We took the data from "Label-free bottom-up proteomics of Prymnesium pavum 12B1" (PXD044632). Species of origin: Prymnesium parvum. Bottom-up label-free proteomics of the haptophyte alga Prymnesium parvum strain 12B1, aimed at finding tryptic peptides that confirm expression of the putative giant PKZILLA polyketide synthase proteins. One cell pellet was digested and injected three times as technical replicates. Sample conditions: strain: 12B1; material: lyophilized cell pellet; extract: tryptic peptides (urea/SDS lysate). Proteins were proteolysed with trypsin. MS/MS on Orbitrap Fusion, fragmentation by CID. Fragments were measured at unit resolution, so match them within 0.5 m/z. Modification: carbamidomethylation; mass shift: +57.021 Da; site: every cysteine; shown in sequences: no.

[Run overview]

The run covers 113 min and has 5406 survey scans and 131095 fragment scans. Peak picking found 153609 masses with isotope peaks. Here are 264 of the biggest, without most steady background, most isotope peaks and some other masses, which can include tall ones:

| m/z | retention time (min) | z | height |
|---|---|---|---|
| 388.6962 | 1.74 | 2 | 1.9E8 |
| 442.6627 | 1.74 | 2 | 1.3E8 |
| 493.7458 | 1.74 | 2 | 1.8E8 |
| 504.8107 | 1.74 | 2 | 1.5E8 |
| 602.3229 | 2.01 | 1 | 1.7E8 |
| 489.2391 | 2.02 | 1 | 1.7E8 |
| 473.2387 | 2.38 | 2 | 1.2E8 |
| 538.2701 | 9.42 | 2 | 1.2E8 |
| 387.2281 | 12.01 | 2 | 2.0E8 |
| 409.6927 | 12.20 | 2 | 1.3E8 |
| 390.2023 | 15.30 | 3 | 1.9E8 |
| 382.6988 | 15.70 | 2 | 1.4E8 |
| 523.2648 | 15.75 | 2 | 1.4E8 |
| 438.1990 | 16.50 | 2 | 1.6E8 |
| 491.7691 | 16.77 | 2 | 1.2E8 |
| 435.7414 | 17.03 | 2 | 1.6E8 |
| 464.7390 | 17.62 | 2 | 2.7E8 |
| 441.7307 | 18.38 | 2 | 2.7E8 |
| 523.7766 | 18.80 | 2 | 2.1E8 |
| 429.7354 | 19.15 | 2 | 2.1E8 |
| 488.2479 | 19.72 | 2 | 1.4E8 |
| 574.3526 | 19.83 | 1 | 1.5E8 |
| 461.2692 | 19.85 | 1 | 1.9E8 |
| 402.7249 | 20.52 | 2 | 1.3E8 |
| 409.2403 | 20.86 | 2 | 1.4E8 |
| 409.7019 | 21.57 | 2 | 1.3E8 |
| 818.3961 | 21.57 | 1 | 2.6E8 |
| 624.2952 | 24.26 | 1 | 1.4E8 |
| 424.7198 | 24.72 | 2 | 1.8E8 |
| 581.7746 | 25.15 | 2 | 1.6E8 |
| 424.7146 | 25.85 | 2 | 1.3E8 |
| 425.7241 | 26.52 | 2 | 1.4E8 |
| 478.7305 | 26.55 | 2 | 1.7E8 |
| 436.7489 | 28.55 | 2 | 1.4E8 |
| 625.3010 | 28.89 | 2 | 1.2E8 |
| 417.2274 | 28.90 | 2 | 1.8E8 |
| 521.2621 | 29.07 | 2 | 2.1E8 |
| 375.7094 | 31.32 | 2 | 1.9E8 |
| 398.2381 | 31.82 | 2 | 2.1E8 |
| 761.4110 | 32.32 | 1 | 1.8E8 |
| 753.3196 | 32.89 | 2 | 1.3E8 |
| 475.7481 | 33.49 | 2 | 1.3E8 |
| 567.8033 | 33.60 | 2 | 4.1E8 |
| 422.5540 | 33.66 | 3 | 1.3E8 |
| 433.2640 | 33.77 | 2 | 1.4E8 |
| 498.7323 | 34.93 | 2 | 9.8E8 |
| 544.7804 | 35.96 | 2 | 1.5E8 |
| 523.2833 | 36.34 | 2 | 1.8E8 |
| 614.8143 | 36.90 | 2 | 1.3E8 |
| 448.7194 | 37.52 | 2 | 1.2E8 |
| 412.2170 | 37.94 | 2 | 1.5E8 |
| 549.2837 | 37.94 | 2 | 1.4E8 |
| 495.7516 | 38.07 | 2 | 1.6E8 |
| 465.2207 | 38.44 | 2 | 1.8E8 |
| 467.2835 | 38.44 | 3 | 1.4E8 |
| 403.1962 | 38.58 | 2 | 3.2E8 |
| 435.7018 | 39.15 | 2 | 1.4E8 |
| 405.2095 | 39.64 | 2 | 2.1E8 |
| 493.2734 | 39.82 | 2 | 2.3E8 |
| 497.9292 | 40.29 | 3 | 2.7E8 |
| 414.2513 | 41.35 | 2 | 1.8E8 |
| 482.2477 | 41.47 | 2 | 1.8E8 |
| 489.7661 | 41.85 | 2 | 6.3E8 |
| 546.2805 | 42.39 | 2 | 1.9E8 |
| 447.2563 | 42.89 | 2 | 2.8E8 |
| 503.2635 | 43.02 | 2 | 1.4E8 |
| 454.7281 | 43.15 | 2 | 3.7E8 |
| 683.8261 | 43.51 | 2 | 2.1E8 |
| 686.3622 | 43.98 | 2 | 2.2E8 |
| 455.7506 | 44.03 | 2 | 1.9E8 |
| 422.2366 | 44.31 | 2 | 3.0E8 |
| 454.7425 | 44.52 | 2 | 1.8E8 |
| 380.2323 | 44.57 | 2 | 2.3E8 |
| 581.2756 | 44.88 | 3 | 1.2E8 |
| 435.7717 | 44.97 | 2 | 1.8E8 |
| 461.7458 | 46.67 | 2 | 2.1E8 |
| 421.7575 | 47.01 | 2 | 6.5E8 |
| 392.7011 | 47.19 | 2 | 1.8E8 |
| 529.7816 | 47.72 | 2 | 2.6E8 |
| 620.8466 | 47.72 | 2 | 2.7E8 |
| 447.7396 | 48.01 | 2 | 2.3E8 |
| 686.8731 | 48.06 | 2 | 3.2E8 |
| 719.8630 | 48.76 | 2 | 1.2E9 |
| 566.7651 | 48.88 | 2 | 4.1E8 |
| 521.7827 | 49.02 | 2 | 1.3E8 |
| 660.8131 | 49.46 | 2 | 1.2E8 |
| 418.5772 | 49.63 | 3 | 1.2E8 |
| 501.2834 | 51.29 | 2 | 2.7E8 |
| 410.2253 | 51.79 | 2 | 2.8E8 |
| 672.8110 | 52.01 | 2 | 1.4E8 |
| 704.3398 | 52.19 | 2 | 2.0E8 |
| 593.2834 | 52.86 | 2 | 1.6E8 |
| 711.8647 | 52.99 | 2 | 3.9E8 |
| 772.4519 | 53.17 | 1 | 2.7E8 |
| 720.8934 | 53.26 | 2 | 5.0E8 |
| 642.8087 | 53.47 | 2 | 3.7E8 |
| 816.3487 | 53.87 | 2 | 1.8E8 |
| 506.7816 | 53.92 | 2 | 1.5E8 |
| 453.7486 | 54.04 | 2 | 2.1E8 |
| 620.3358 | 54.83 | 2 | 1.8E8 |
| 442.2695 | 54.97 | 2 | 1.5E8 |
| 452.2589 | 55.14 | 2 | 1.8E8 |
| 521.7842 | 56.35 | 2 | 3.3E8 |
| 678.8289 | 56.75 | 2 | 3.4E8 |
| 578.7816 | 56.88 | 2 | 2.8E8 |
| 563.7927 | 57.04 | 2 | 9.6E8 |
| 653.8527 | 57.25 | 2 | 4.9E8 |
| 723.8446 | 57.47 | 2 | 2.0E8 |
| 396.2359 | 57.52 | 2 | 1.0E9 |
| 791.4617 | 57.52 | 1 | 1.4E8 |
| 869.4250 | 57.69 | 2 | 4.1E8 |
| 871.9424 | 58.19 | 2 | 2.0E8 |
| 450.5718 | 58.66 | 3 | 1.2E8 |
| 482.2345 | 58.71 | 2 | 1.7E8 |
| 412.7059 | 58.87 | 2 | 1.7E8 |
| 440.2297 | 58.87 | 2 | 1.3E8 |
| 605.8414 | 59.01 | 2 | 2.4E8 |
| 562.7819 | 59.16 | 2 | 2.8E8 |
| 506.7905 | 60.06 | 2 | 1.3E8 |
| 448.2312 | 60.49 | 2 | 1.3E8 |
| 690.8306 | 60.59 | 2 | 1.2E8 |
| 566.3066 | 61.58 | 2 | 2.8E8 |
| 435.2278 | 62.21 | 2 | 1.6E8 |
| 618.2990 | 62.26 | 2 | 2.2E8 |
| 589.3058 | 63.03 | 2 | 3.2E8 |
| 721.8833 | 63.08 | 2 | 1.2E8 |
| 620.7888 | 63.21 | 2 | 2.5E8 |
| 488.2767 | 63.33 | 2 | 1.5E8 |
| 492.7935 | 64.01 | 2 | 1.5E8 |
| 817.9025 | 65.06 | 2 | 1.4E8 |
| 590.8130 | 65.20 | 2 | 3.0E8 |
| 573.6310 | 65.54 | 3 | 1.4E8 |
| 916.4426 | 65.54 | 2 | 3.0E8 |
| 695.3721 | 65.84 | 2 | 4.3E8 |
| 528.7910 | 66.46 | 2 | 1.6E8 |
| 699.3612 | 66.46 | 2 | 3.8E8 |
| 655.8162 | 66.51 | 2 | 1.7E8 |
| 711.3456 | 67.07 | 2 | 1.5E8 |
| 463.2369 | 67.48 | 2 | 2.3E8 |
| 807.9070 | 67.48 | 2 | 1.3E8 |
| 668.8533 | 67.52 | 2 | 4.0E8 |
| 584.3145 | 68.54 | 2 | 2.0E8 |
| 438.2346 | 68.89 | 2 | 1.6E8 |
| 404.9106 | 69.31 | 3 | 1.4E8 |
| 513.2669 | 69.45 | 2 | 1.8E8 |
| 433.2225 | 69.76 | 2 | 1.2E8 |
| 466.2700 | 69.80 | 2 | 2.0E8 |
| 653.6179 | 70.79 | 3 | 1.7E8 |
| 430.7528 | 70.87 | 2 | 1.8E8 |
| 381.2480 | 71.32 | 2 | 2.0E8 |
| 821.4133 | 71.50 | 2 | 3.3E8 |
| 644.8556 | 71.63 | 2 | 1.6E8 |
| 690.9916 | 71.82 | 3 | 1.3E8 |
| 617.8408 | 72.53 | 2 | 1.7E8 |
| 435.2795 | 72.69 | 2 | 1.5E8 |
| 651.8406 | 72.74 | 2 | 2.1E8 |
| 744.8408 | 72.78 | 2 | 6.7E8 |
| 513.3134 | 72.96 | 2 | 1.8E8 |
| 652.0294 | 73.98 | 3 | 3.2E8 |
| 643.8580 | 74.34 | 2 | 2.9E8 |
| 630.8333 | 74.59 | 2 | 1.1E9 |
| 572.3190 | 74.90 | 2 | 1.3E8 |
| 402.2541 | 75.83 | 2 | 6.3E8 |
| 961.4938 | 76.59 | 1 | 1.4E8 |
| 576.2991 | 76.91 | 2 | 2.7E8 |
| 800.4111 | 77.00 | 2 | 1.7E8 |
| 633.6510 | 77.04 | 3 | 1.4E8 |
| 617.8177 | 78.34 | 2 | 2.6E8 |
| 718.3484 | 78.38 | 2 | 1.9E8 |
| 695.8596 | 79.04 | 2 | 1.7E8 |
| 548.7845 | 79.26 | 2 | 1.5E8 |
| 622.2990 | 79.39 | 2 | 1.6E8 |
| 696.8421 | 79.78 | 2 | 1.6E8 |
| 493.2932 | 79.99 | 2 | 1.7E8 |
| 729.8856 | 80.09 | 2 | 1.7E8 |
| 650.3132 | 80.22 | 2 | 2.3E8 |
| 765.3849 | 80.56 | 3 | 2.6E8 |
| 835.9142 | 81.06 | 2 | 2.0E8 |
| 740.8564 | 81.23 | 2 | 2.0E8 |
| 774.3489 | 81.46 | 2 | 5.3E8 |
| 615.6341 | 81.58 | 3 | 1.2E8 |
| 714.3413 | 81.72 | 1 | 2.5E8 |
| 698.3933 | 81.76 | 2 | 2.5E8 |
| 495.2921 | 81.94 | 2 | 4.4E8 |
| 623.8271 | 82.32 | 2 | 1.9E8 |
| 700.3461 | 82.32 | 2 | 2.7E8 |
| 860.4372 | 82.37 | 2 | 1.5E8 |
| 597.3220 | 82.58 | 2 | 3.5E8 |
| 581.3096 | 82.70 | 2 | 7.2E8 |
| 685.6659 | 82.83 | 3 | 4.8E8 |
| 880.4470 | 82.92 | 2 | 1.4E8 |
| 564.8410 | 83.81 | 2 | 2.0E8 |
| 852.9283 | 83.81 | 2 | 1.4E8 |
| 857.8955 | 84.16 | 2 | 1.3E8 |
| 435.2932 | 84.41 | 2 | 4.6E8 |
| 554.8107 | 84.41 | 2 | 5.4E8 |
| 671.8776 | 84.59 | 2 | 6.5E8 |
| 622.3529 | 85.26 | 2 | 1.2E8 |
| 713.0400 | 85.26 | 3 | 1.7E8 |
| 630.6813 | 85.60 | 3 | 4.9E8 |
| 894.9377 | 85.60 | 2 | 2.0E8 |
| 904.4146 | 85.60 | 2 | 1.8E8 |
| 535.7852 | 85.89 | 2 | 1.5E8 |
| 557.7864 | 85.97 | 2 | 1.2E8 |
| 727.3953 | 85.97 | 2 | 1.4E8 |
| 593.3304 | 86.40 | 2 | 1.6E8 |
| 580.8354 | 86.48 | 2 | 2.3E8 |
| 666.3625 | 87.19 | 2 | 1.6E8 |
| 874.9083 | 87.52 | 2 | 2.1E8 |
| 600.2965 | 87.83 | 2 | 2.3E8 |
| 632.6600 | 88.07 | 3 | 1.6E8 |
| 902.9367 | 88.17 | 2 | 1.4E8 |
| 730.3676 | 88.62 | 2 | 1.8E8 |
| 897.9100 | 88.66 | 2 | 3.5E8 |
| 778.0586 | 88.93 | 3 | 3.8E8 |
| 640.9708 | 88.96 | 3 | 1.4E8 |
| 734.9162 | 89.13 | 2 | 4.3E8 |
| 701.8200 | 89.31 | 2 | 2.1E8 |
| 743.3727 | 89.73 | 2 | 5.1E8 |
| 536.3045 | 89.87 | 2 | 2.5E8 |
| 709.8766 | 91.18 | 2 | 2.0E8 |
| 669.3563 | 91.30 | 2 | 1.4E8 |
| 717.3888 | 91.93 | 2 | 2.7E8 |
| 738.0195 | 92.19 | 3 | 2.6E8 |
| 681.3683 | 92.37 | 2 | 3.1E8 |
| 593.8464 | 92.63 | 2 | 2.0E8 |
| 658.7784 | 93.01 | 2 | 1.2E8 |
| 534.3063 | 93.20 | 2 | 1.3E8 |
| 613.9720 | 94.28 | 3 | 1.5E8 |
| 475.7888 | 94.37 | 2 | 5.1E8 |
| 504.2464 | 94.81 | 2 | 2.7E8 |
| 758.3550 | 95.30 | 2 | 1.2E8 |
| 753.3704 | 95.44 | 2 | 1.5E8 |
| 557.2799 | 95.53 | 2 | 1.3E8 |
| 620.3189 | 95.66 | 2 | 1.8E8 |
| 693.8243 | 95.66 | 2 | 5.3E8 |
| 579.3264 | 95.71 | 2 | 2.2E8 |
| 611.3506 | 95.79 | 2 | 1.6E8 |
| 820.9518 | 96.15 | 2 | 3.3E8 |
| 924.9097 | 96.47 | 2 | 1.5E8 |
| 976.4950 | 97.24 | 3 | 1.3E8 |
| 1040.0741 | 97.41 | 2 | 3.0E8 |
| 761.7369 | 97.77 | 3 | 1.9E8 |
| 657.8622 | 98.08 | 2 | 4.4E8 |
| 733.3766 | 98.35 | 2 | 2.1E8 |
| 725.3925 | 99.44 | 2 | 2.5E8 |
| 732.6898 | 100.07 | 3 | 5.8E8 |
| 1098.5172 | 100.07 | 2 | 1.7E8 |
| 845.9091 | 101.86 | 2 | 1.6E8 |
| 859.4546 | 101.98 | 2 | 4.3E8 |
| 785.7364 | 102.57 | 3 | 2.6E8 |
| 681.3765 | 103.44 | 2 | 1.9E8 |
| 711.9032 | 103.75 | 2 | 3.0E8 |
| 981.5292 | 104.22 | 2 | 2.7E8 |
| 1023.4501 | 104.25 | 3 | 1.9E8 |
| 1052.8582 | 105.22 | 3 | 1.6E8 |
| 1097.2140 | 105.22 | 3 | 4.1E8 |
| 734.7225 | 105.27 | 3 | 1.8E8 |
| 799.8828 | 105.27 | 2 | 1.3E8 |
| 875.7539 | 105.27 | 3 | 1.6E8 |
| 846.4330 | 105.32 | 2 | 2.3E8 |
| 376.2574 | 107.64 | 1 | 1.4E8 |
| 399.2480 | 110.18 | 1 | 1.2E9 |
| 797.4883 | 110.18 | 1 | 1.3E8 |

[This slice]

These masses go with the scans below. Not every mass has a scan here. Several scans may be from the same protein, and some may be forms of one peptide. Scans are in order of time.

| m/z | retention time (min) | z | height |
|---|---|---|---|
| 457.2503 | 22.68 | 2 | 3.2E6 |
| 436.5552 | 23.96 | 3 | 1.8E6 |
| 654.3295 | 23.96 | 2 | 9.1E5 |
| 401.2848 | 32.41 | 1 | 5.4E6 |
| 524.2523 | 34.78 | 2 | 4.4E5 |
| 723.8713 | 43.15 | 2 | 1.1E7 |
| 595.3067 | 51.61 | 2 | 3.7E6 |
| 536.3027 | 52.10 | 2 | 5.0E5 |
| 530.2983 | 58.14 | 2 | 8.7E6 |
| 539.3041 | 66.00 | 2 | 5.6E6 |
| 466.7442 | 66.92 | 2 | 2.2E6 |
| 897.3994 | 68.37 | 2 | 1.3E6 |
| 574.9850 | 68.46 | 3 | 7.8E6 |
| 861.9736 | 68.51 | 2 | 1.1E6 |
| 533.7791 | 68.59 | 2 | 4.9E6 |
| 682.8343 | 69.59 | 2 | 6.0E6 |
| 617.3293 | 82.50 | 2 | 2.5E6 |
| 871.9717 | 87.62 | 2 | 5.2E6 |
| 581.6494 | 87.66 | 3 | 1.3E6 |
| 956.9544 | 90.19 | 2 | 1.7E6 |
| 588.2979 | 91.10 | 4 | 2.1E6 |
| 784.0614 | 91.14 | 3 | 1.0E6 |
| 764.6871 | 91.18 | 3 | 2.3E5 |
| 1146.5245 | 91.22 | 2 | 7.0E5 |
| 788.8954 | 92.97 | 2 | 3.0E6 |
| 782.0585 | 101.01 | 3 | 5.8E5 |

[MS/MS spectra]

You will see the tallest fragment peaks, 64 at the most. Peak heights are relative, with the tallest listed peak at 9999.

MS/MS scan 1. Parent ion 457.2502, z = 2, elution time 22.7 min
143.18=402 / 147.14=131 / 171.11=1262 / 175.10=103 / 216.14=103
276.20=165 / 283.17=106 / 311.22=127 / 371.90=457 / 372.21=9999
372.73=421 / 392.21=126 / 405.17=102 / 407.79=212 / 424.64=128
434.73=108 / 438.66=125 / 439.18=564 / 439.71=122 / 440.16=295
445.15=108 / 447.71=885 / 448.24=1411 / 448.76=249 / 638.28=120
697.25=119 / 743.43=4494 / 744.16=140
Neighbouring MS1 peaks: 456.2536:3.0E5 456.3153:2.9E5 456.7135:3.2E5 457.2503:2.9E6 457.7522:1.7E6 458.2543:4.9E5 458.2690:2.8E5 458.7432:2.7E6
Ion assignments: y1 +K (147.14), y2 +E (276.20), y6 (743.43), y6^2 (372.21), y7^2 +A (407.79), b2 +VA (171.11), a2 (143.18), precursor-H2O^2 (448.24)
Plausible peptides:
1. VAPQIEEK (firm)

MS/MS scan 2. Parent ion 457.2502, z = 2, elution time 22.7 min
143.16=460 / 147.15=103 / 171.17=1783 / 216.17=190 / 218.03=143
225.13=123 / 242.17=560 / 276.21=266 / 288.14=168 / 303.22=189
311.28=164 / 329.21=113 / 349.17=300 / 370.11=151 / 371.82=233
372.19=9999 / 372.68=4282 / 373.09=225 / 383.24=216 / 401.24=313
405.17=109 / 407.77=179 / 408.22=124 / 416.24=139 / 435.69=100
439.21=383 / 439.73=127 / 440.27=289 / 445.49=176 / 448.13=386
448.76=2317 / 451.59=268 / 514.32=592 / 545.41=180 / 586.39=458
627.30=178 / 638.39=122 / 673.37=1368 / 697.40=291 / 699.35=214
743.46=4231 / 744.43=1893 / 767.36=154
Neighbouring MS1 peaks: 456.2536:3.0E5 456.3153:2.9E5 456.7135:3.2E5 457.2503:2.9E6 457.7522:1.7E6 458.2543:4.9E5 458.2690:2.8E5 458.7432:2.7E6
Same precursor as scan 1 and at about the same time. Shared peaks include scan 1's b2, y2, y6 and y6^2.
Ion assignments: y2 +EK (276.21), y6 (743.46), y6^2 (372.19), b2 +VA (171.17), a2 (143.16), y6 iso1 (744.43)
Plausible peptides:
1. VAPQIEEK (firm)

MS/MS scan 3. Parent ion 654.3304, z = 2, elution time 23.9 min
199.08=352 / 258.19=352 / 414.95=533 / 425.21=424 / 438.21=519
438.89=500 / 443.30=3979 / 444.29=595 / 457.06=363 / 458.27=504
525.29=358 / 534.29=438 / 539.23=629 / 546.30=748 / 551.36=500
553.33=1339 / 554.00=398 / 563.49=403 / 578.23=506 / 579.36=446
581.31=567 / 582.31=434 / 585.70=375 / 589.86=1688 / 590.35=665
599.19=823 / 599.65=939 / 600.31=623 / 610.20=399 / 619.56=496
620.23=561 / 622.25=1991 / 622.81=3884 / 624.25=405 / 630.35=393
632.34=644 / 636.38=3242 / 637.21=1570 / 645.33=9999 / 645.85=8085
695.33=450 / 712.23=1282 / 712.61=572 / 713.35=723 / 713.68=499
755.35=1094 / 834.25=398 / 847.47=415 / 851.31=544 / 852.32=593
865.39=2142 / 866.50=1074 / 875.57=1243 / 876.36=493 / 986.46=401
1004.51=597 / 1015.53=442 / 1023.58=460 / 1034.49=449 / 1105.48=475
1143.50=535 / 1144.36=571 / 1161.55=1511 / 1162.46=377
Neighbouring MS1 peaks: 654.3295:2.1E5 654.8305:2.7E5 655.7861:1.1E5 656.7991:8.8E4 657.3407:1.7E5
Ion assignments: y4 (443.30), y5 +R (599.65), y6 +L (712.23), y7 +Y (875.57), y8 +E (1004.51), y9^2 +S (546.30), y10^2 +S (589.86), b7 (865.39), b10 +PAQ (1161.55), y2-NH3 (258.19), y4-H2O (425.21), y6-NH3 (695.33), y8-H2O (986.46), b2-H2O (199.08), b5-H2O (578.23), b7-H2O (847.47), b9-H2O (1015.53), b10-H2O (1143.50), precursor-H2O^2 (645.33), y4 iso1 (444.29), b7 iso1 (866.50), b10 iso1 (1162.46)
Plausible peptides:
1. ESSEYLRPAQK (firm)

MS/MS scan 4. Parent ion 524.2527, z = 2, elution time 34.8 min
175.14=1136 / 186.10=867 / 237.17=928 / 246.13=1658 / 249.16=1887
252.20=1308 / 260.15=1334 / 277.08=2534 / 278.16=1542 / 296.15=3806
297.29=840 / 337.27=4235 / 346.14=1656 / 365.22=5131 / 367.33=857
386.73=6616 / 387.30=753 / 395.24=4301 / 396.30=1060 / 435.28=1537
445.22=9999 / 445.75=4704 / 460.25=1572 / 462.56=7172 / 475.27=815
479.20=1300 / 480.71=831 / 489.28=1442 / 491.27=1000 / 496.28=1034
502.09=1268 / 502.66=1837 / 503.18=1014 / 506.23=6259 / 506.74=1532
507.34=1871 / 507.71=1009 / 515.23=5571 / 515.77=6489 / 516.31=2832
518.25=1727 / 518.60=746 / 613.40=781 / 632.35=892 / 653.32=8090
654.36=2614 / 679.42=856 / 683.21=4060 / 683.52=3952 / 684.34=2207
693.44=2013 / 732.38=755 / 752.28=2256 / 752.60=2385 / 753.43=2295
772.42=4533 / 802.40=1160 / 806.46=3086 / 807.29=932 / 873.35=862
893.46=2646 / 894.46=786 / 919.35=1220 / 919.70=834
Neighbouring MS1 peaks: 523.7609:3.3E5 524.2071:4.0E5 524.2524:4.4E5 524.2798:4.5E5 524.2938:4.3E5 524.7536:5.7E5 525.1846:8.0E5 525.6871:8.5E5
Ion assignments: y1 +R (175.14), y3 +ME (435.28), y4 +A (506.23), y5 +F (653.32), y6 +V (752.28), y7^2 +H (445.22), y8^2 +A (480.71), b3 +SAH (296.15), b4 +V (395.24), b6 +FA (613.40), b8 +ME (873.35), precursor-H2O^2 (515.23), b4 iso1 (396.30), y5 iso1 (654.36)
Plausible peptides:
1. SAHVFAMER (firm)

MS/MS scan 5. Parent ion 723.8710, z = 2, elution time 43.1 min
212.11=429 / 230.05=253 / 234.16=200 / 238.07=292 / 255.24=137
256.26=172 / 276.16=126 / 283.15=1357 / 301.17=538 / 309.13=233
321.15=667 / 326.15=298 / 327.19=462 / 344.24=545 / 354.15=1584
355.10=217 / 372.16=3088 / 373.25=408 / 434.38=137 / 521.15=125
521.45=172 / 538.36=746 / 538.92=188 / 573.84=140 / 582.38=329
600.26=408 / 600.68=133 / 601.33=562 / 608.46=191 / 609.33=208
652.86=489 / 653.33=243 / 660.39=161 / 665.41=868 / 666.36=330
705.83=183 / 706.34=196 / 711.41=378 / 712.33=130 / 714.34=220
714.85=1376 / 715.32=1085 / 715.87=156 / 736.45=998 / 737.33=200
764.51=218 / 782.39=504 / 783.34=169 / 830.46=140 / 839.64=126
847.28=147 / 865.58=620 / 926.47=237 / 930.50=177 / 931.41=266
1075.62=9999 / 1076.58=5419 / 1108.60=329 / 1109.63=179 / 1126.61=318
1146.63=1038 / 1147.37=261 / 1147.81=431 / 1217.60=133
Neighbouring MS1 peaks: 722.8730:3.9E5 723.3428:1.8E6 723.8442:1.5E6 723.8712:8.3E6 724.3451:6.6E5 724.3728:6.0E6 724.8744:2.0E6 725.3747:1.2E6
Ion assignments: y2 +SK (234.16), y3 +S (321.15), y7 (665.41), y8 +A (736.45), y9 +E (865.58), y11 +PI (1075.62), y11^2 (538.36), y12 +A (1146.63), y13^2 +A (609.33), y14^2 +S (652.86), b3 +AAS (230.05), b4 +A (301.17), b5 +A (372.16), b7 +PI (582.38), b8 +E (711.41), b9 +A (782.39), b11 +GS (926.47), b13 +SI (1126.61), b3-H2O (212.11), b4-H2O (283.15), b5-H2O (354.15), b9-H2O (764.51), b13-H2O (1108.60), a5 (344.24), precursor-H2O^2 (714.85), b5-H2O iso1 (355.10), b5 iso1 (373.25), y7 iso1 (666.36), b8 iso1 (712.33), y8 iso1 (737.33), b9 iso1 (783.34), y11 iso1 (1076.58), b13-H2O iso1 (1109.63)
Plausible peptides:
1. AASAAPIEAGSSISSK (firm)

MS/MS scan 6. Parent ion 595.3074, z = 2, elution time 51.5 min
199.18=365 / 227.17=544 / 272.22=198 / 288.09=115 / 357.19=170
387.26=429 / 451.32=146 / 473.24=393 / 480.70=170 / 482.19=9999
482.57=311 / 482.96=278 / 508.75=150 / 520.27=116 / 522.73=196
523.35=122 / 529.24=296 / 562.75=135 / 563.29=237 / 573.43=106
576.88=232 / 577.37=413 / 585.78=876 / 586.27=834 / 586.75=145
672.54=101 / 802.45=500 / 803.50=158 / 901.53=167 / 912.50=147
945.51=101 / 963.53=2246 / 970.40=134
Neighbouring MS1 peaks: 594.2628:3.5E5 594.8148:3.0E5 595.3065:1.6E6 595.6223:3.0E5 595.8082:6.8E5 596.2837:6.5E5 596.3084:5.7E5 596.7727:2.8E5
Ion assignments: y5 (577.37), y9 (963.53), b2 +LL (227.17), y3-H2O (387.26), y9-H2O^2 (473.24), a2 (199.18), b5 or y9^2 (482.19), precursor-H2O^2 (586.27)
Plausible peptides:
1. LLPGTMTAEEK (good)

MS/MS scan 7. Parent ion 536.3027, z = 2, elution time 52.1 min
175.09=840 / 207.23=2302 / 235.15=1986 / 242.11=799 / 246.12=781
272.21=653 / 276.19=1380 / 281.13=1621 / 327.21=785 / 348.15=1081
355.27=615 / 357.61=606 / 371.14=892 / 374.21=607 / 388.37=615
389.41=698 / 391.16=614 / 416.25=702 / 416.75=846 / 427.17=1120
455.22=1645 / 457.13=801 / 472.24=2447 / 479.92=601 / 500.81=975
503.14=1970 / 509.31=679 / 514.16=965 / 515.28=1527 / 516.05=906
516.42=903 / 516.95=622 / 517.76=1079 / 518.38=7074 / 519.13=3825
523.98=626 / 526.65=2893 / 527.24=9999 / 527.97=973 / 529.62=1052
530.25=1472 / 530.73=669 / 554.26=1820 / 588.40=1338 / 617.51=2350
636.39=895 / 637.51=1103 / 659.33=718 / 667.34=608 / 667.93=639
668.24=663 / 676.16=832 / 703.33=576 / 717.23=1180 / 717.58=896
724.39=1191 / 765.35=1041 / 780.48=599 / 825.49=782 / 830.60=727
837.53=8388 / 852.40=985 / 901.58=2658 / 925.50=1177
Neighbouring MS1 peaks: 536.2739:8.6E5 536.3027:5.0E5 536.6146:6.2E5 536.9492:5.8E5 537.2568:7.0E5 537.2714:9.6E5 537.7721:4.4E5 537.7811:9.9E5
Ion assignments: y2 +EK (276.19), y6 (588.40), y8 +LE (830.60), y9 +A (901.58), b3 +VAA (242.11), b4 +L (355.27), b10 (925.50), a4 (327.21), precursor-H2O^2 (527.24)
Plausible peptides:
1. VAALEAAAVEK (tentative)
2. VAAIEAQLEK (speculative)
More than one peptide fits the precursor and some of the fragments.

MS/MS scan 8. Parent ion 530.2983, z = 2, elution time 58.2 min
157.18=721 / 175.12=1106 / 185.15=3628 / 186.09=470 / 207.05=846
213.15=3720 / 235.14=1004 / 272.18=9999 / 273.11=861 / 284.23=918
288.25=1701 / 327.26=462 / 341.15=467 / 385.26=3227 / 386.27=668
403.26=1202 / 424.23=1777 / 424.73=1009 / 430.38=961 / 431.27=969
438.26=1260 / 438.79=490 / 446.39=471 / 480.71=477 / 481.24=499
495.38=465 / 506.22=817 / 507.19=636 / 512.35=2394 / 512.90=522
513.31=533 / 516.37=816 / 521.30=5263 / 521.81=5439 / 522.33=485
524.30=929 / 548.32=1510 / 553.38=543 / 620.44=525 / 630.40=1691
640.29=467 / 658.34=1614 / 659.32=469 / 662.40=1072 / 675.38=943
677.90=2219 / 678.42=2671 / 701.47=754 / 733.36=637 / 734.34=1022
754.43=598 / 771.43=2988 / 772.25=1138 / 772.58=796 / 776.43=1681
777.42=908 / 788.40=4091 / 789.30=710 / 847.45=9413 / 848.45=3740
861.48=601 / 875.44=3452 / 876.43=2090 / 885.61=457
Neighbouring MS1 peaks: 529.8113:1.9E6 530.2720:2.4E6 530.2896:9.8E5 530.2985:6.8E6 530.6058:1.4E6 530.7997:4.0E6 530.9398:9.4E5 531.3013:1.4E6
Ion assignments: y1 +R (175.12), y2 +P (272.18), y3 +I (385.26), y4 +Y (548.32), y5 +N (662.40), y6 +N (776.43), y7 +A (847.45), y7^2 (424.23), y8^2 +L (480.71), b2 +VL (213.15), b3 +A (284.23), b5 +NN (512.35), b6 +Y (675.38), b7 +I (788.40), b8 +P (885.61), y1-H2O (157.18), b5-NH3 (495.38), b6-NH3 (658.34), b7-NH3 (771.43), a2 (185.15), precursor-H2O^2 (521.30), y3 iso1 (386.27), b6-NH3 iso1 (659.32), b7-NH3 iso1 (772.25), y6 iso1 (777.42), b7 iso1 (789.30), y7 iso1 (848.45)
Plausible peptides:
1. VLANNYIPR (firm)

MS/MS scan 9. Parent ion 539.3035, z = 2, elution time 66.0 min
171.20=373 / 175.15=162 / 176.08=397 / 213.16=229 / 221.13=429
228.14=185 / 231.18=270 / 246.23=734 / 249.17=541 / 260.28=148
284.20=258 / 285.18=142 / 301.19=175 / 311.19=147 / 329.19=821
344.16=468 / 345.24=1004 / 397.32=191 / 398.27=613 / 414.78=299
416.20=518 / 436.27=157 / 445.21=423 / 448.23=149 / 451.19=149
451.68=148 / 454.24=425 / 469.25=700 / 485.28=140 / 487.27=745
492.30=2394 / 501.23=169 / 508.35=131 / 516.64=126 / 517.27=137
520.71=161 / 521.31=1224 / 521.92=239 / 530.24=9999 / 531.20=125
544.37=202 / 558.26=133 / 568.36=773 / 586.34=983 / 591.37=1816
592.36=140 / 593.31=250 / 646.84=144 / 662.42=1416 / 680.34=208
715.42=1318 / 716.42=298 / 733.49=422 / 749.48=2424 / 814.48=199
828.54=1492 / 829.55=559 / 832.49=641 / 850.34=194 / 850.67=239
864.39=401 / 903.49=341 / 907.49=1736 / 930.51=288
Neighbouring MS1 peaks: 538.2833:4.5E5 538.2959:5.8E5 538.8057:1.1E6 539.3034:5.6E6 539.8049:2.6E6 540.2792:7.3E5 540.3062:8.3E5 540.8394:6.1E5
Ion assignments: y1 +R (175.15), y2 +A (246.23), y3 +V (345.24), y4 +F (492.30), y5 +V (591.37), y6 +A (662.42), y7 +S (749.48), y9 +GT (907.49), y9^2 (454.24), b2 +GL (171.20), b4 +GT (329.19), b5 +S (416.20), b6 +A (487.27), b7 +V (586.34), b8 +F (733.49), b10 +VA (903.49), b5-H2O (398.27), b6-H2O (469.25), b7-H2O (568.36), b8-H2O (715.42), precursor-H2O^2 (530.24), y5 iso1 (592.36), b8-H2O iso1 (716.42)
Plausible peptides:
1. GLGTSAVFVAR (firm)

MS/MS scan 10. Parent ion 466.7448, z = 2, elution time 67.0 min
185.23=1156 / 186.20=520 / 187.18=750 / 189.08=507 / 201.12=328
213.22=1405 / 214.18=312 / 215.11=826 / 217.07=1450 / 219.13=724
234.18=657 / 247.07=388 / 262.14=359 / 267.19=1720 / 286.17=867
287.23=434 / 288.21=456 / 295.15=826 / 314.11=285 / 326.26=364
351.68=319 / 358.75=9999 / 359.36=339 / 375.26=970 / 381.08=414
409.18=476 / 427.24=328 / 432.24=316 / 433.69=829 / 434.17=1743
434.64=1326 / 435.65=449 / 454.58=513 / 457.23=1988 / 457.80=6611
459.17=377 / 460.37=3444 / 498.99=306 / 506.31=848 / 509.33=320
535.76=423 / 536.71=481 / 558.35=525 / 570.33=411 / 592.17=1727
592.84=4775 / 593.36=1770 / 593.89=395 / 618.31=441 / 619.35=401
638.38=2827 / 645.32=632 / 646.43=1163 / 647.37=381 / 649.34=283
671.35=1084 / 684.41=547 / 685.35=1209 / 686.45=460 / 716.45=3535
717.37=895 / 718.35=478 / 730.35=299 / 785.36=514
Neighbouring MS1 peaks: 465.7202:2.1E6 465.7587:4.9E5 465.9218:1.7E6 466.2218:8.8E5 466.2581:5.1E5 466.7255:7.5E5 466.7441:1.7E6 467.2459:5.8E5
Ion assignments: y2 +IR (288.21), y3 +S (375.26), y4 +M (506.31), y6 +PL (716.45), y6^2 (358.75), b2 +DT (217.07), b3 +P (314.11), b4 +L (427.24), b5 +M (558.35), b6 +S (645.32), a2 (189.08), a3 (286.17), precursor-H2O^2 (457.80), y6 iso1 (717.37)
Plausible peptides:
1. DTPLMSIR (firm)

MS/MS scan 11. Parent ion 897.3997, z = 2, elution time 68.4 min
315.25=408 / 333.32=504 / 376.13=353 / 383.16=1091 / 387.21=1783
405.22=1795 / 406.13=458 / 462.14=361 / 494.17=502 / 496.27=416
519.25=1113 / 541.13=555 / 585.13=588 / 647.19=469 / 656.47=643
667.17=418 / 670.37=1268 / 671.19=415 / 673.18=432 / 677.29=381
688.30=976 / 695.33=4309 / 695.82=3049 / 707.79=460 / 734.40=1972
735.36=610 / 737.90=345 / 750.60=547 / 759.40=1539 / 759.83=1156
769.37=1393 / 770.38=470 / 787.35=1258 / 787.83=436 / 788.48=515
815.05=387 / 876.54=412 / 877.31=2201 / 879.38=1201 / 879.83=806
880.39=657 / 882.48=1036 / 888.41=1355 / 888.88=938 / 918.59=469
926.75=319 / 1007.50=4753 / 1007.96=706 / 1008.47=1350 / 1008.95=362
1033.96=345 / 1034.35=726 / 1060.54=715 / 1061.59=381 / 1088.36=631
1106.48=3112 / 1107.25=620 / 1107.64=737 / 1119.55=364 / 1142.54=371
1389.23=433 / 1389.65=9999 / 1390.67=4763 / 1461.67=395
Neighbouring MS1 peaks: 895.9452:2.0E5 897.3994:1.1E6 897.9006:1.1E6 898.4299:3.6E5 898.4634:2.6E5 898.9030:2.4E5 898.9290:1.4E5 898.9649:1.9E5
Ion assignments: y3 +EGK (333.32), y4 +E (462.14), y5 +G (519.25), y7 +SQ (734.40), y9 +IC (1007.50), y10 +V (1106.48), y13 +PGE (1389.65), y13^2 (695.33), y14^2 +Q (759.83), b3 +EFQ (405.22), b6 +PGE (688.30), b7 +V (787.35), b9 +IC (1060.54), b13 (1461.67), y3-H2O (315.25), y8-NH3 (877.31), b3-H2O (387.21), b6-H2O (670.37), b7-H2O (769.37), b8-H2O (882.48), a10 (1119.55), precursor-H2O^2 (888.41), b3 iso1 (406.13), y7 iso1 (735.36), b9 iso1 (1061.59), y13 iso1 (1390.67)
Plausible peptides:
1. EFQPGEVICSQGEEGK (firm)

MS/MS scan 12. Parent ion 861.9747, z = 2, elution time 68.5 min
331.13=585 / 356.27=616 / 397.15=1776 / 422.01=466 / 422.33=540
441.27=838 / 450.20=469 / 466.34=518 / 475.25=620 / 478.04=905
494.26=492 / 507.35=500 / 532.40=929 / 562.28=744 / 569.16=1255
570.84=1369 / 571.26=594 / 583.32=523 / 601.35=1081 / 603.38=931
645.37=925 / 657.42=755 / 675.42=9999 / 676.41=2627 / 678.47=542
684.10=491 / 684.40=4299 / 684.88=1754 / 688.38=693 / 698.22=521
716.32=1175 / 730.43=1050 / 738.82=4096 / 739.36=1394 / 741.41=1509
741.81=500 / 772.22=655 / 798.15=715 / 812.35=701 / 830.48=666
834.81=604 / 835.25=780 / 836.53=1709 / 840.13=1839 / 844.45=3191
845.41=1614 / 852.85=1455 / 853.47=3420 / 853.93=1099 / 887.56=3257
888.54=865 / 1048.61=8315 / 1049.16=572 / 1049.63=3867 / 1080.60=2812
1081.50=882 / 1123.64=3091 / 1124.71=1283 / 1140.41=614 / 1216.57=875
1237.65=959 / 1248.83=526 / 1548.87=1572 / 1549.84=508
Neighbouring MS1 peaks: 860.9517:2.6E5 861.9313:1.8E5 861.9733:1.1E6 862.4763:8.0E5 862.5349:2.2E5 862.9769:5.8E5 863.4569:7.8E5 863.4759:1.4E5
Ion assignments: y4 (475.25), y5 +S (562.28), y6 +I (675.42), y8 +PD (887.56), y10^2 +PR (570.84), y12^2 +LN (684.40), b5 (583.32), b7 +PR (836.53), b9 +PD (1048.61), b11 +IS (1248.83), b14 +TQA (1548.87), y6-H2O (657.42), y10-NH3 (1123.64), y11-NH3 (1237.65), a4 (441.27), precursor-H2O^2 (853.47), y6 iso1 (676.41), y8 iso1 (888.54), y10-NH3 iso1 (1124.71), b14 iso1 (1549.84)
Plausible peptides:
1. LLELNPRPDISTQAR (firm)

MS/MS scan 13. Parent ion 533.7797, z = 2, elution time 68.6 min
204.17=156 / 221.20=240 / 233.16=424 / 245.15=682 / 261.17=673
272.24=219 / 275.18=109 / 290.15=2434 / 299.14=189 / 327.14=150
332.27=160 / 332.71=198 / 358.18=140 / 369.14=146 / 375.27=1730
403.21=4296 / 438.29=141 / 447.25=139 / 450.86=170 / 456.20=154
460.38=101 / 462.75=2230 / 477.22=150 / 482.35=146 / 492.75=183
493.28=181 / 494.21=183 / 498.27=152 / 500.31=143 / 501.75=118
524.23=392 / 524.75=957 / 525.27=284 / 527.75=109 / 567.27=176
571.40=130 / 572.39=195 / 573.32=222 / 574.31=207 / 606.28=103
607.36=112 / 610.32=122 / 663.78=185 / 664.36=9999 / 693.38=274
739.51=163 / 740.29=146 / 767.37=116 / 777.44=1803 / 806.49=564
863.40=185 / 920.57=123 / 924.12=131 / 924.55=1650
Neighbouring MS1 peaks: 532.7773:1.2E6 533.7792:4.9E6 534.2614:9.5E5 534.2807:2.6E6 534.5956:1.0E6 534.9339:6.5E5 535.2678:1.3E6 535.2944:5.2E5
Ion assignments: y6 (664.36), y7 +L (777.44), y8 +F (924.55), y8^2 (462.75), b3 +AAF (290.15), b4 +L (403.21), b3-H2O (272.24), a4 (375.27), precursor-H2O^2 (524.75)
Plausible peptides:
1. AAFLPEYAGK (firm)

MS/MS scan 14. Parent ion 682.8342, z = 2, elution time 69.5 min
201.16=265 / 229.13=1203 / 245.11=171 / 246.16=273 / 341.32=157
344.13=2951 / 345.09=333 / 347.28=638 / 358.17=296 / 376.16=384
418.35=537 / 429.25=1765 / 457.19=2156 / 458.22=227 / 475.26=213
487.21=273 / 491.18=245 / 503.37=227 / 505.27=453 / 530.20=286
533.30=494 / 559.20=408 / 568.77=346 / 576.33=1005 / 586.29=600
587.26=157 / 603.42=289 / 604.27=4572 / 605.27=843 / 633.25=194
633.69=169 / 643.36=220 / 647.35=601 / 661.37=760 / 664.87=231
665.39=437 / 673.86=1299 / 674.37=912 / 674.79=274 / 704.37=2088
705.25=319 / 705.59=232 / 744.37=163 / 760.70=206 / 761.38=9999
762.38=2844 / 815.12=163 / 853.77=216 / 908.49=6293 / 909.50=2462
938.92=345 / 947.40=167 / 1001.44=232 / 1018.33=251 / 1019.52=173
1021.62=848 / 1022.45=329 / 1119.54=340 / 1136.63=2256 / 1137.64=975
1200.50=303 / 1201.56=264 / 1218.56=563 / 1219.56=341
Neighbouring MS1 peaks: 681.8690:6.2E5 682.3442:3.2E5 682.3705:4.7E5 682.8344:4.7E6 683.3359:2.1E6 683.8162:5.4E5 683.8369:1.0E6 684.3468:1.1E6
Ion assignments: y2 +VK (246.16), y3 +T (347.28), y4 +A (418.35), y5 +D (533.30), y6 +N (647.35), y7 +G (704.37), y8 +G (761.38), y9 +F (908.49), y10 +L (1021.62), y11 +D (1136.63), y11^2 (568.77), b2 +VE (229.13), b3 +D (344.13), b4 +L (457.19), b5 +F (604.27), b6 +G (661.37), b9 +GND (947.40), b10 +A (1018.33), b12 +TV (1218.56), y8-NH3 (744.37), b5-H2O (586.29), b6-H2O (643.36), b10-NH3 (1001.44), b12-H2O (1200.50), a2 (201.16), a4 (429.25), a5 (576.33), precursor-H2O^2 (673.86), b4 iso1 (458.22), b5 iso1 (605.27), y7 iso1 (705.25), y8 iso1 (762.38), y9 iso1 (909.50), b10 iso1 (1019.52), y10 iso1 (1022.45), y11 iso1 (1137.64), b12 iso1 (1219.56)
Plausible peptides:
1. VEDLFGGNDATVK (firm)

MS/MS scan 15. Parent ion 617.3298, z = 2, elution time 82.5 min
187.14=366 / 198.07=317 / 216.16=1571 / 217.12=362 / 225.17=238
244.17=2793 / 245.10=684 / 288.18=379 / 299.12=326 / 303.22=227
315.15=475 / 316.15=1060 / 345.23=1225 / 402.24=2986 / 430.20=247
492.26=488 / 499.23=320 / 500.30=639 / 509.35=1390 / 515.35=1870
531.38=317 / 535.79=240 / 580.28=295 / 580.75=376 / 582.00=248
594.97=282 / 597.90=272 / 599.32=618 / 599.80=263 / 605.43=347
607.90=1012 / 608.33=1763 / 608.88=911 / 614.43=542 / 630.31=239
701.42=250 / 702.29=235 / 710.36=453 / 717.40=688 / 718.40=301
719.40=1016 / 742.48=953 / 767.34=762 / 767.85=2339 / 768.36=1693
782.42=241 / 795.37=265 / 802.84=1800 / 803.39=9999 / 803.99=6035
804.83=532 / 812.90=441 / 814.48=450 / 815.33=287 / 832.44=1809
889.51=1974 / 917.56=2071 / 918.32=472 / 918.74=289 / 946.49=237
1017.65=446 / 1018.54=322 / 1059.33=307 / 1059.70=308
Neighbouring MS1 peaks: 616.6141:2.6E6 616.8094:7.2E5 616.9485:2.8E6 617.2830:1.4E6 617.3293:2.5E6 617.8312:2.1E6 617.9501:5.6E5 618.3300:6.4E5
Ion assignments: y2 +LR (288.18), y4 +GG (402.24), y5 +L (515.35), y6 +V (614.43), y7 +Q (742.48), y9 +QF (1017.65), y9^2 (509.35), b2 +SE (217.12), b4 +QF (492.26), b6 +QV (719.40), b7 +L (832.44), b9 +GG (946.49), b10 +L (1059.70), b6-H2O (701.42), b7-H2O (814.48), y3 or b3 (345.23), y8 or b8 (889.51), precursor-H2O^2 (608.33), y9 iso1 (1018.54)
Plausible peptides:
1. SEQFQVLGGLR (firm)

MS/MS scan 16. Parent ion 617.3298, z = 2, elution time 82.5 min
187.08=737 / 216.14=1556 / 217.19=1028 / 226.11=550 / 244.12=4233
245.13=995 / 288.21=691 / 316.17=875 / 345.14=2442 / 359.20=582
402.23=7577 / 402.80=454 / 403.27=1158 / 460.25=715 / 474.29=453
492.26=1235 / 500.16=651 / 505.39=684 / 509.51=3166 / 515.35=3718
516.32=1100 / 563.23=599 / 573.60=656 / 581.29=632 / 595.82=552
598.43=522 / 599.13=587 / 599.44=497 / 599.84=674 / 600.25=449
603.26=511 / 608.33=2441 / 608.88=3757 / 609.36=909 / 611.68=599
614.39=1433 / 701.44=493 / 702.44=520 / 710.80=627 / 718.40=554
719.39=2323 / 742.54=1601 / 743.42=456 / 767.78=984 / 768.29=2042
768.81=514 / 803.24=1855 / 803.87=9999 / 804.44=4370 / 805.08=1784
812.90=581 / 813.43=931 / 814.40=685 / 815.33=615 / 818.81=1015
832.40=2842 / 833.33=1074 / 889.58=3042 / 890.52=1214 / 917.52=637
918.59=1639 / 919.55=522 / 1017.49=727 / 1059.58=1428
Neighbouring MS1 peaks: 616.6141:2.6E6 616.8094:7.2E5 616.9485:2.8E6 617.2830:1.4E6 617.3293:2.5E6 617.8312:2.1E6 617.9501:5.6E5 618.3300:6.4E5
Same precursor as scan 15 and at about the same time. The peaks in common include scan 15's b7, b10, y2, y4, y5, y6, y7 and y9^2.
Ion assignments: y2 +LR (288.21), y4 +GG (402.23), y5 +L (515.35), y6 +V (614.39), y7 +Q (742.54), y8 +F (889.58), y9^2 +Q (509.51), b3 +SEQ (345.14), b4 +F (492.26), b6 +QV (719.39), b7 +L (832.40), b10 +GGL (1059.58), b4-H2O (474.29), b5-NH3 (603.26), b6-H2O (701.44), b6-NH3 (702.44), precursor-H2O^2 (608.33), y5 iso1 (516.32), y7 iso1 (743.42), b7 iso1 (833.33), y8 iso1 (890.52)
Plausible peptides:
1. SEQFQVLGGLR (firm)

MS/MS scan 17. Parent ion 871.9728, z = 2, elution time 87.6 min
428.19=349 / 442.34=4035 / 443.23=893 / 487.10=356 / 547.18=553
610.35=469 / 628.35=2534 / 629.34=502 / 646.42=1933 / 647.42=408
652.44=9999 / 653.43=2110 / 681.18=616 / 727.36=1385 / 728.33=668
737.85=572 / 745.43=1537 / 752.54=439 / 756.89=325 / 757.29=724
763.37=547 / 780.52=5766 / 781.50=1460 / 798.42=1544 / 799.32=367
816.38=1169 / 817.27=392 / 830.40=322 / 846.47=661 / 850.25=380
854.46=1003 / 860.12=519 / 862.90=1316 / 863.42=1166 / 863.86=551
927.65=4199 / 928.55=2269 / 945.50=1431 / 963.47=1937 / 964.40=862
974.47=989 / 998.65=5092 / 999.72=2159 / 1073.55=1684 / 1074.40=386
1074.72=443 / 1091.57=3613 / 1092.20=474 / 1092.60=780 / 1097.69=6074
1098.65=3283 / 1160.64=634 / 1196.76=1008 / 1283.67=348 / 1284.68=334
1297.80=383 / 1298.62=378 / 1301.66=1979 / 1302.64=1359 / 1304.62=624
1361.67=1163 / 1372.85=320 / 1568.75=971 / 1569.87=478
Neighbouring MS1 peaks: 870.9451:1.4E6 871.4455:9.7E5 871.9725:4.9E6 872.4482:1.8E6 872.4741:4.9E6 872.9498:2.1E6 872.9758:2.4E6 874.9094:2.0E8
Ion assignments: y4 (442.34), y6 +PL (652.44), y7 +Q (780.52), y8 +F (927.65), y9 +A (998.65), y10 +V (1097.69), y11 +V (1196.76), y12 +T (1297.80), y14^2 +SQ (756.89), b5 (547.18), b6 +V (646.42), b7 +V (745.43), b8 +A (816.38), b9 +F (963.47), b10 +Q (1091.57), b12 +PL (1301.66), b15 +PAV (1568.75), b4-H2O (428.19), b6-H2O (628.35), b7-H2O (727.36), b8-H2O (798.42), b9-H2O (945.50), b10-H2O (1073.55), b12-H2O (1283.67), a11 (1160.64), precursor-H2O^2 (862.90), y4 iso1 (443.23), b6 iso1 (647.42), y6 iso1 (653.43), y7 iso1 (781.50), b8-H2O iso1 (799.32), b8 iso1 (817.27), y8 iso1 (928.55), b9 iso1 (964.40), y9 iso1 (999.72), b10-H2O iso1 (1074.40), y10 iso1 (1098.65), y12 iso1 (1298.62), b12 iso1 (1302.64), b15 iso1 (1569.87)
Plausible peptides:
1. TESQTVVAFQPLPAVR (firm)

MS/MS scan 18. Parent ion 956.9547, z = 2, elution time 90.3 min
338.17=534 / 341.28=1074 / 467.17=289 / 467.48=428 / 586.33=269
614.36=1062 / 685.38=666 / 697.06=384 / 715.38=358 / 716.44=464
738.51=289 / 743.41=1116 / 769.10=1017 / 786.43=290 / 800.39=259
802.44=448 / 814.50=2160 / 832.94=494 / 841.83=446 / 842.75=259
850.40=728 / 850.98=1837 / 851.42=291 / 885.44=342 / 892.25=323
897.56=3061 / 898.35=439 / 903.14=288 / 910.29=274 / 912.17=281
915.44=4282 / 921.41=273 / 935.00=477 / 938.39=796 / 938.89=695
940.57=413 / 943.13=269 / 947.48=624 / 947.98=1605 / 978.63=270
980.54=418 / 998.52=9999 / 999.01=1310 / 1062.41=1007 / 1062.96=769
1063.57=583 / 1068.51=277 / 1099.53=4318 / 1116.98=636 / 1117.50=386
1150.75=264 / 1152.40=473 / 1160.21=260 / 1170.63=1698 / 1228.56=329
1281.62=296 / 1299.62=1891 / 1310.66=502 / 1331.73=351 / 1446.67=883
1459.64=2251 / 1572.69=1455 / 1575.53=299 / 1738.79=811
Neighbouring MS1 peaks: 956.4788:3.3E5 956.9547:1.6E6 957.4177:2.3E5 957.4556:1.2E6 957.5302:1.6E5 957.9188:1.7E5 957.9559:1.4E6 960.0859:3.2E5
Ion assignments: y2 +YR (338.17), y3 +E (467.17), y5 +AF (685.38), y6 +D (800.39), y8 +PT (998.52), y9 +T (1099.53), y10 +A (1170.63), y12 +CE (1459.64), y13 +I (1572.69), y14^2 +Q (850.98), b3 +VIQ (341.28), b6 +ICE (743.41), b7 +A (814.50), b8 +T (915.44), b11 +PTD (1228.56), b13 +AF (1446.67), b15 +EY (1738.79), y8-H2O (980.54), b8-H2O (897.56), a5 (586.33), a6 (715.38), a7 (786.43), y4 or b5 (614.36), y11 or b12 (1299.62), precursor-H2O^2 (947.98)
Plausible peptides:
1. VIQICEATPTDAFEYR (firm)

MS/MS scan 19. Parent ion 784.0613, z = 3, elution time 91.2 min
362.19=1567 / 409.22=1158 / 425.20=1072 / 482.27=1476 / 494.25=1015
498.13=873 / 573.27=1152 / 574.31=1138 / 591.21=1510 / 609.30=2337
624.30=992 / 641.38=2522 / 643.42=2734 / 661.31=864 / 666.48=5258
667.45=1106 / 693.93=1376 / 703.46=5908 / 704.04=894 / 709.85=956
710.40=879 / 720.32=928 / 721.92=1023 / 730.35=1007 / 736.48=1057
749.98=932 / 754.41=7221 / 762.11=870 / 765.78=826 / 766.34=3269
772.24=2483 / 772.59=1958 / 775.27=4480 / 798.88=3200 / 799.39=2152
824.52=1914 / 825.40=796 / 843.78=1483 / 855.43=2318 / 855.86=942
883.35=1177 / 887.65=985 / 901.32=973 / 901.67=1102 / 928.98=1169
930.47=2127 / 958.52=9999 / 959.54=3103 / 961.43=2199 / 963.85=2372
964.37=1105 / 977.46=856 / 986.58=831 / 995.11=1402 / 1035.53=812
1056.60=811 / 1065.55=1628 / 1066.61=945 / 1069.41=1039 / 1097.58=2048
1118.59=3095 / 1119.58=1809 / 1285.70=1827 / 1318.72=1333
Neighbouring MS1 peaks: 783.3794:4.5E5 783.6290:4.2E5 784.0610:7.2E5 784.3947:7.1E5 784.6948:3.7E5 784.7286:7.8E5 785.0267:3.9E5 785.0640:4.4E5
Ion assignments: y4 (362.19), y6 +FD (624.30), y8 +EA (824.52), y9 +H (961.43), y12 +PNL (1285.70), y12^2 (643.42), y13^2 +T (693.93), y15^2 +PL (798.88), y19^3 (703.46), b4 (494.25), b5 +F (641.38), b6 +L (754.41), b9 +PLT (1065.55), b17^2 (995.11), y8 iso1 (825.40), b9 iso1 (1066.61)
Plausible peptides:
1. LEHNFLPLTPNLHEAFDGTGK (firm)

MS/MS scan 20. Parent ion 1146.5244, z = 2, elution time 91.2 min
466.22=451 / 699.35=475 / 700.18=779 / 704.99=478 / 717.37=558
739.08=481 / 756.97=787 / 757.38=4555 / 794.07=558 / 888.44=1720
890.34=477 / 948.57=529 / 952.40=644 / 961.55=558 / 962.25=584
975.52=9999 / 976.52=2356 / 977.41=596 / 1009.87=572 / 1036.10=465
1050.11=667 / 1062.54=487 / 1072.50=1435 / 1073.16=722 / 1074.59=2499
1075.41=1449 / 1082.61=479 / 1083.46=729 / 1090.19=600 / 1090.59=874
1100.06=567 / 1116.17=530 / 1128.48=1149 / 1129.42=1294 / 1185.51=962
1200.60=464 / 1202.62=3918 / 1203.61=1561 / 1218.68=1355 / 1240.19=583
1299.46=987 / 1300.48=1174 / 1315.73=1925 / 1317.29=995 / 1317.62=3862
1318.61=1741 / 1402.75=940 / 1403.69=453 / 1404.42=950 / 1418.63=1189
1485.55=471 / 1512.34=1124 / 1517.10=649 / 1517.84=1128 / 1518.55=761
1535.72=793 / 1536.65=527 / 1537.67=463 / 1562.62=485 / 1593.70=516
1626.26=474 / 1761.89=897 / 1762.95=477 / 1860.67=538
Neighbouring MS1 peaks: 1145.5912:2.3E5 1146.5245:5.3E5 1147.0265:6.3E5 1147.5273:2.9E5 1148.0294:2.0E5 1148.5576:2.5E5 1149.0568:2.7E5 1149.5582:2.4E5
Ion assignments: y7 (757.38), y8 +M (888.44), y9 +S (975.52), y10 +V (1074.59), y11 +Q (1202.62), y12 +I (1315.73), y13 +S (1402.75), y14 +D (1517.84), y16 +DE (1761.89), b8 (890.34), b9 +S (977.41), b10 +I (1090.59), b11 +Q (1218.68), b12 +V (1317.62), b14 +SM (1535.72), b10-H2O (1072.50), b11-H2O (1200.60), b12-H2O (1299.46), a10 (1062.54), y9 iso1 (976.52), y10 iso1 (1075.41), y11 iso1 (1203.61), b12 iso1 (1318.61), y13 iso1 (1403.69), b14 iso1 (1536.65), y16 iso1 (1762.95)
Plausible peptides:
1. SSQEVDEDSIQVSMGPEDLVK (firm)

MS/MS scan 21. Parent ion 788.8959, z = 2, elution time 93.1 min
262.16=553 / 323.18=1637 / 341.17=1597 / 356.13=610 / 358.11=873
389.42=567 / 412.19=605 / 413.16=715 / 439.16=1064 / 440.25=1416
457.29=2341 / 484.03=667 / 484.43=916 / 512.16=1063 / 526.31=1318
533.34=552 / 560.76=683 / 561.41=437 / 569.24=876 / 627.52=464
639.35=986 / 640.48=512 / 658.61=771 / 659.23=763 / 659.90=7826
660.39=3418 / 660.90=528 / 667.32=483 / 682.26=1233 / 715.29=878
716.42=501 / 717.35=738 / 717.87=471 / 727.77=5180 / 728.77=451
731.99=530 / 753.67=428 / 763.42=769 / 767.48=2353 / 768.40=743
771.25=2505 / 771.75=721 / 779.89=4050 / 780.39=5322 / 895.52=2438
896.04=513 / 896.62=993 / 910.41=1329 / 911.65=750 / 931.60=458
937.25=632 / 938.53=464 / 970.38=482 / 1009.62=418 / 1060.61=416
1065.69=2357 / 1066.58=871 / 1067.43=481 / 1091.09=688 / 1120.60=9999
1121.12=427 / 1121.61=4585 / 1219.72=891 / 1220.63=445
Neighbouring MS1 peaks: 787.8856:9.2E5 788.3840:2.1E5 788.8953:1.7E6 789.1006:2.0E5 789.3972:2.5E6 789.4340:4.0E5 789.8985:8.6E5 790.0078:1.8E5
Ion assignments: y2 +SR (262.16), y7 (763.42), y8 +F (910.41), y9^2 +I (512.16), y10 +P (1120.60), y11 +V (1219.72), b3 +QTQ (358.11), b4 +V (457.29), b6 +PI (667.32), b3-NH3 (341.17), b4-H2O (439.16), b4-NH3 (440.25), a5 (526.31), a6 (639.35), precursor-H2O^2 (780.39), y11 iso1 (1220.63)
Plausible peptides:
1. QTQVPIFADLSDSR (good)

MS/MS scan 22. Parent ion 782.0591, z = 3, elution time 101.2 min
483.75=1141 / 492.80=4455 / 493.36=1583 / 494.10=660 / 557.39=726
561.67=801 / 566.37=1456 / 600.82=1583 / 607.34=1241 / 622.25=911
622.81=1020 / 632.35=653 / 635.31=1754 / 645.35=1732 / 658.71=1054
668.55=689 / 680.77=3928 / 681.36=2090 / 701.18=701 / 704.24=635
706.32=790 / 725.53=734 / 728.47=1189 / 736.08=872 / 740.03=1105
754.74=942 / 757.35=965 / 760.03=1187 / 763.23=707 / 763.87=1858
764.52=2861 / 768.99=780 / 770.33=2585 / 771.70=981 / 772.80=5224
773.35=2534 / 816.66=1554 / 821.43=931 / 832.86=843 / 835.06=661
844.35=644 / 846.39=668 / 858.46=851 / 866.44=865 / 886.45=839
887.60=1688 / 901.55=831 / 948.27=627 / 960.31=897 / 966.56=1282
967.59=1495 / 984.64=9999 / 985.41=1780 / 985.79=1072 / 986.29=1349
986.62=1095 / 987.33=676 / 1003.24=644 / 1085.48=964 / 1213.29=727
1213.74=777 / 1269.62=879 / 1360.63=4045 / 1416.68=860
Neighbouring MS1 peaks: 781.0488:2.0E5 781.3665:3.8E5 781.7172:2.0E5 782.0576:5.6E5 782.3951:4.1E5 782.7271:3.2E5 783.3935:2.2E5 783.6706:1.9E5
Ion assignments: y6 (658.71), y8 +GT (816.66), y9 +A (887.60), y10 +P (984.64), y10^2 (492.80), y11^2 +F (566.37), y12^2 +L (622.81), y18^2 (960.31), b11 (1213.74), b11^2 (607.34), b12 +F (1360.63), b12^2 (680.77), b21^2 (1085.48), y10-H2O (966.56), y10-NH3 (967.59), y11-H2O^2 (557.39), b16-H2O^2 (835.06)
Plausible peptides:
1. CAPPHASTDYLFPAGTGSLLLR (good)

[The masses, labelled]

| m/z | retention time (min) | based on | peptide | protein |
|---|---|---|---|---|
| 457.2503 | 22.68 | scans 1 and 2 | VAPQIEEK | cGMP-dependent protein kinase (A0AB34JGA2) |
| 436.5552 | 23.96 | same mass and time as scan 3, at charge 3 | ESSEYLRPAQK | HNH nuclease domain-containing protein (A0AB34JIR8) |
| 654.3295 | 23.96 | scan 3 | ESSEYLRPAQK | HNH nuclease domain-containing protein (A0AB34JIR8) |
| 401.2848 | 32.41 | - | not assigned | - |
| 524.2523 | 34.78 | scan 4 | SAHVFAMER | cGMP-dependent protein kinase (A0AB34JGA2) |
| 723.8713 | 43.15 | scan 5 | AASAAPIEAGSSISSK | Coatomer subunit alpha (A0AB34JGL1) |
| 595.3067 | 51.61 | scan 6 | LLPGTMTAEEK | Coatomer subunit alpha (A0AB34JGL1) |
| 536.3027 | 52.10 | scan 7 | VAALEAAAVEK (uncertain) | - |
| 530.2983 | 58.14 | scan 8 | VLANNYIPR | HNH nuclease domain-containing protein (A0AB34JIR8) |
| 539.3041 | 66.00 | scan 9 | GLGTSAVFVAR | Coatomer subunit alpha (A0AB34JGL1) |
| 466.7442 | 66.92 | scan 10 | DTPLMSIR | Coatomer subunit alpha (A0AB34JGL1) |
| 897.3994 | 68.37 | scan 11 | EFQPGEVICSQGEEGK | cGMP-dependent protein kinase (A0AB34JGA2) |
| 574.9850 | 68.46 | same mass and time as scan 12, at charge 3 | LLELNPRPDISTQAR | Coatomer subunit alpha (A0AB34JGL1) |
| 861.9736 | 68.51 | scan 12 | LLELNPRPDISTQAR | Coatomer subunit alpha (A0AB34JGL1) |
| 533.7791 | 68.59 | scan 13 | AAFLPEYAGK | Coatomer subunit alpha (A0AB34JGL1) |
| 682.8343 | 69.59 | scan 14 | VEDLFGGNDATVK | Coatomer subunit alpha (A0AB34JGL1) |
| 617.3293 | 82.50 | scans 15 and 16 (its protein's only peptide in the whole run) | SEQFQVLGGLR | Uncharacterized protein (A0AB34IR21) (rests on one peptide) |
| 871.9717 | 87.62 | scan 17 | TESQTVVAFQPLPAVR | HNH nuclease domain-containing protein (A0AB34JIR8) |
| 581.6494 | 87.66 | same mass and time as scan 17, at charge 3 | TESQTVVAFQPLPAVR | HNH nuclease domain-containing protein (A0AB34JIR8) |
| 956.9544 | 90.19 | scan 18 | VIQICEATPTDAFEYR | Coatomer subunit alpha (A0AB34JGL1) |
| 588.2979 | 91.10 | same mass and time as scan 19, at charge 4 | LEHNFLPLTPNLHEAFDGTGK | HNH nuclease domain-containing protein (A0AB34JIR8) |
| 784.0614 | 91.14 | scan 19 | LEHNFLPLTPNLHEAFDGTGK | HNH nuclease domain-containing protein (A0AB34JIR8) |
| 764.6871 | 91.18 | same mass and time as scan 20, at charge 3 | SSQEVDEDSIQVSMGPEDLVK | cGMP-dependent protein kinase (A0AB34JGA2) |
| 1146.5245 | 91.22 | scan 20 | SSQEVDEDSIQVSMGPEDLVK | cGMP-dependent protein kinase (A0AB34JGA2) |
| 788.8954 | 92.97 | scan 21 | QTQVPIFADLSDSR | cGMP-dependent protein kinase (A0AB34JGA2) |
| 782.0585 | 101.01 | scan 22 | CAPPHASTDYLFPAGTGSLLLR | Coatomer subunit alpha (A0AB34JGL1) |

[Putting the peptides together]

- Scans 1, 2, 4, 11, 20 and 21: 5 peptides of cGMP-dependent protein kinase (AB1Y20_022427, A0AB34JGA2). These scans cover residues 229-249, 271-279, 296-303, 318-331 and 343-358 of its 603 residues.
- Scans 3, 8, 17 and 19: 4 peptides of HNH nuclease domain-containing protein (AB1Y20_022739, A0AB34JIR8). These scans cover residues 60-70, 222-230, 313-333 and 339-354 of its 521 residues.
- Scans 5, 6, 9, 10, 12, 13, 14, 18 and 22: 9 peptides of Coatomer subunit alpha (AB1Y20_023311, A0AB34JGL1). These scans cover residues 203-229, 239-251, 404-411, 466-476, 501-522, 1168-1182, 1184-1199 and 1230-1239 of its 1264 residues.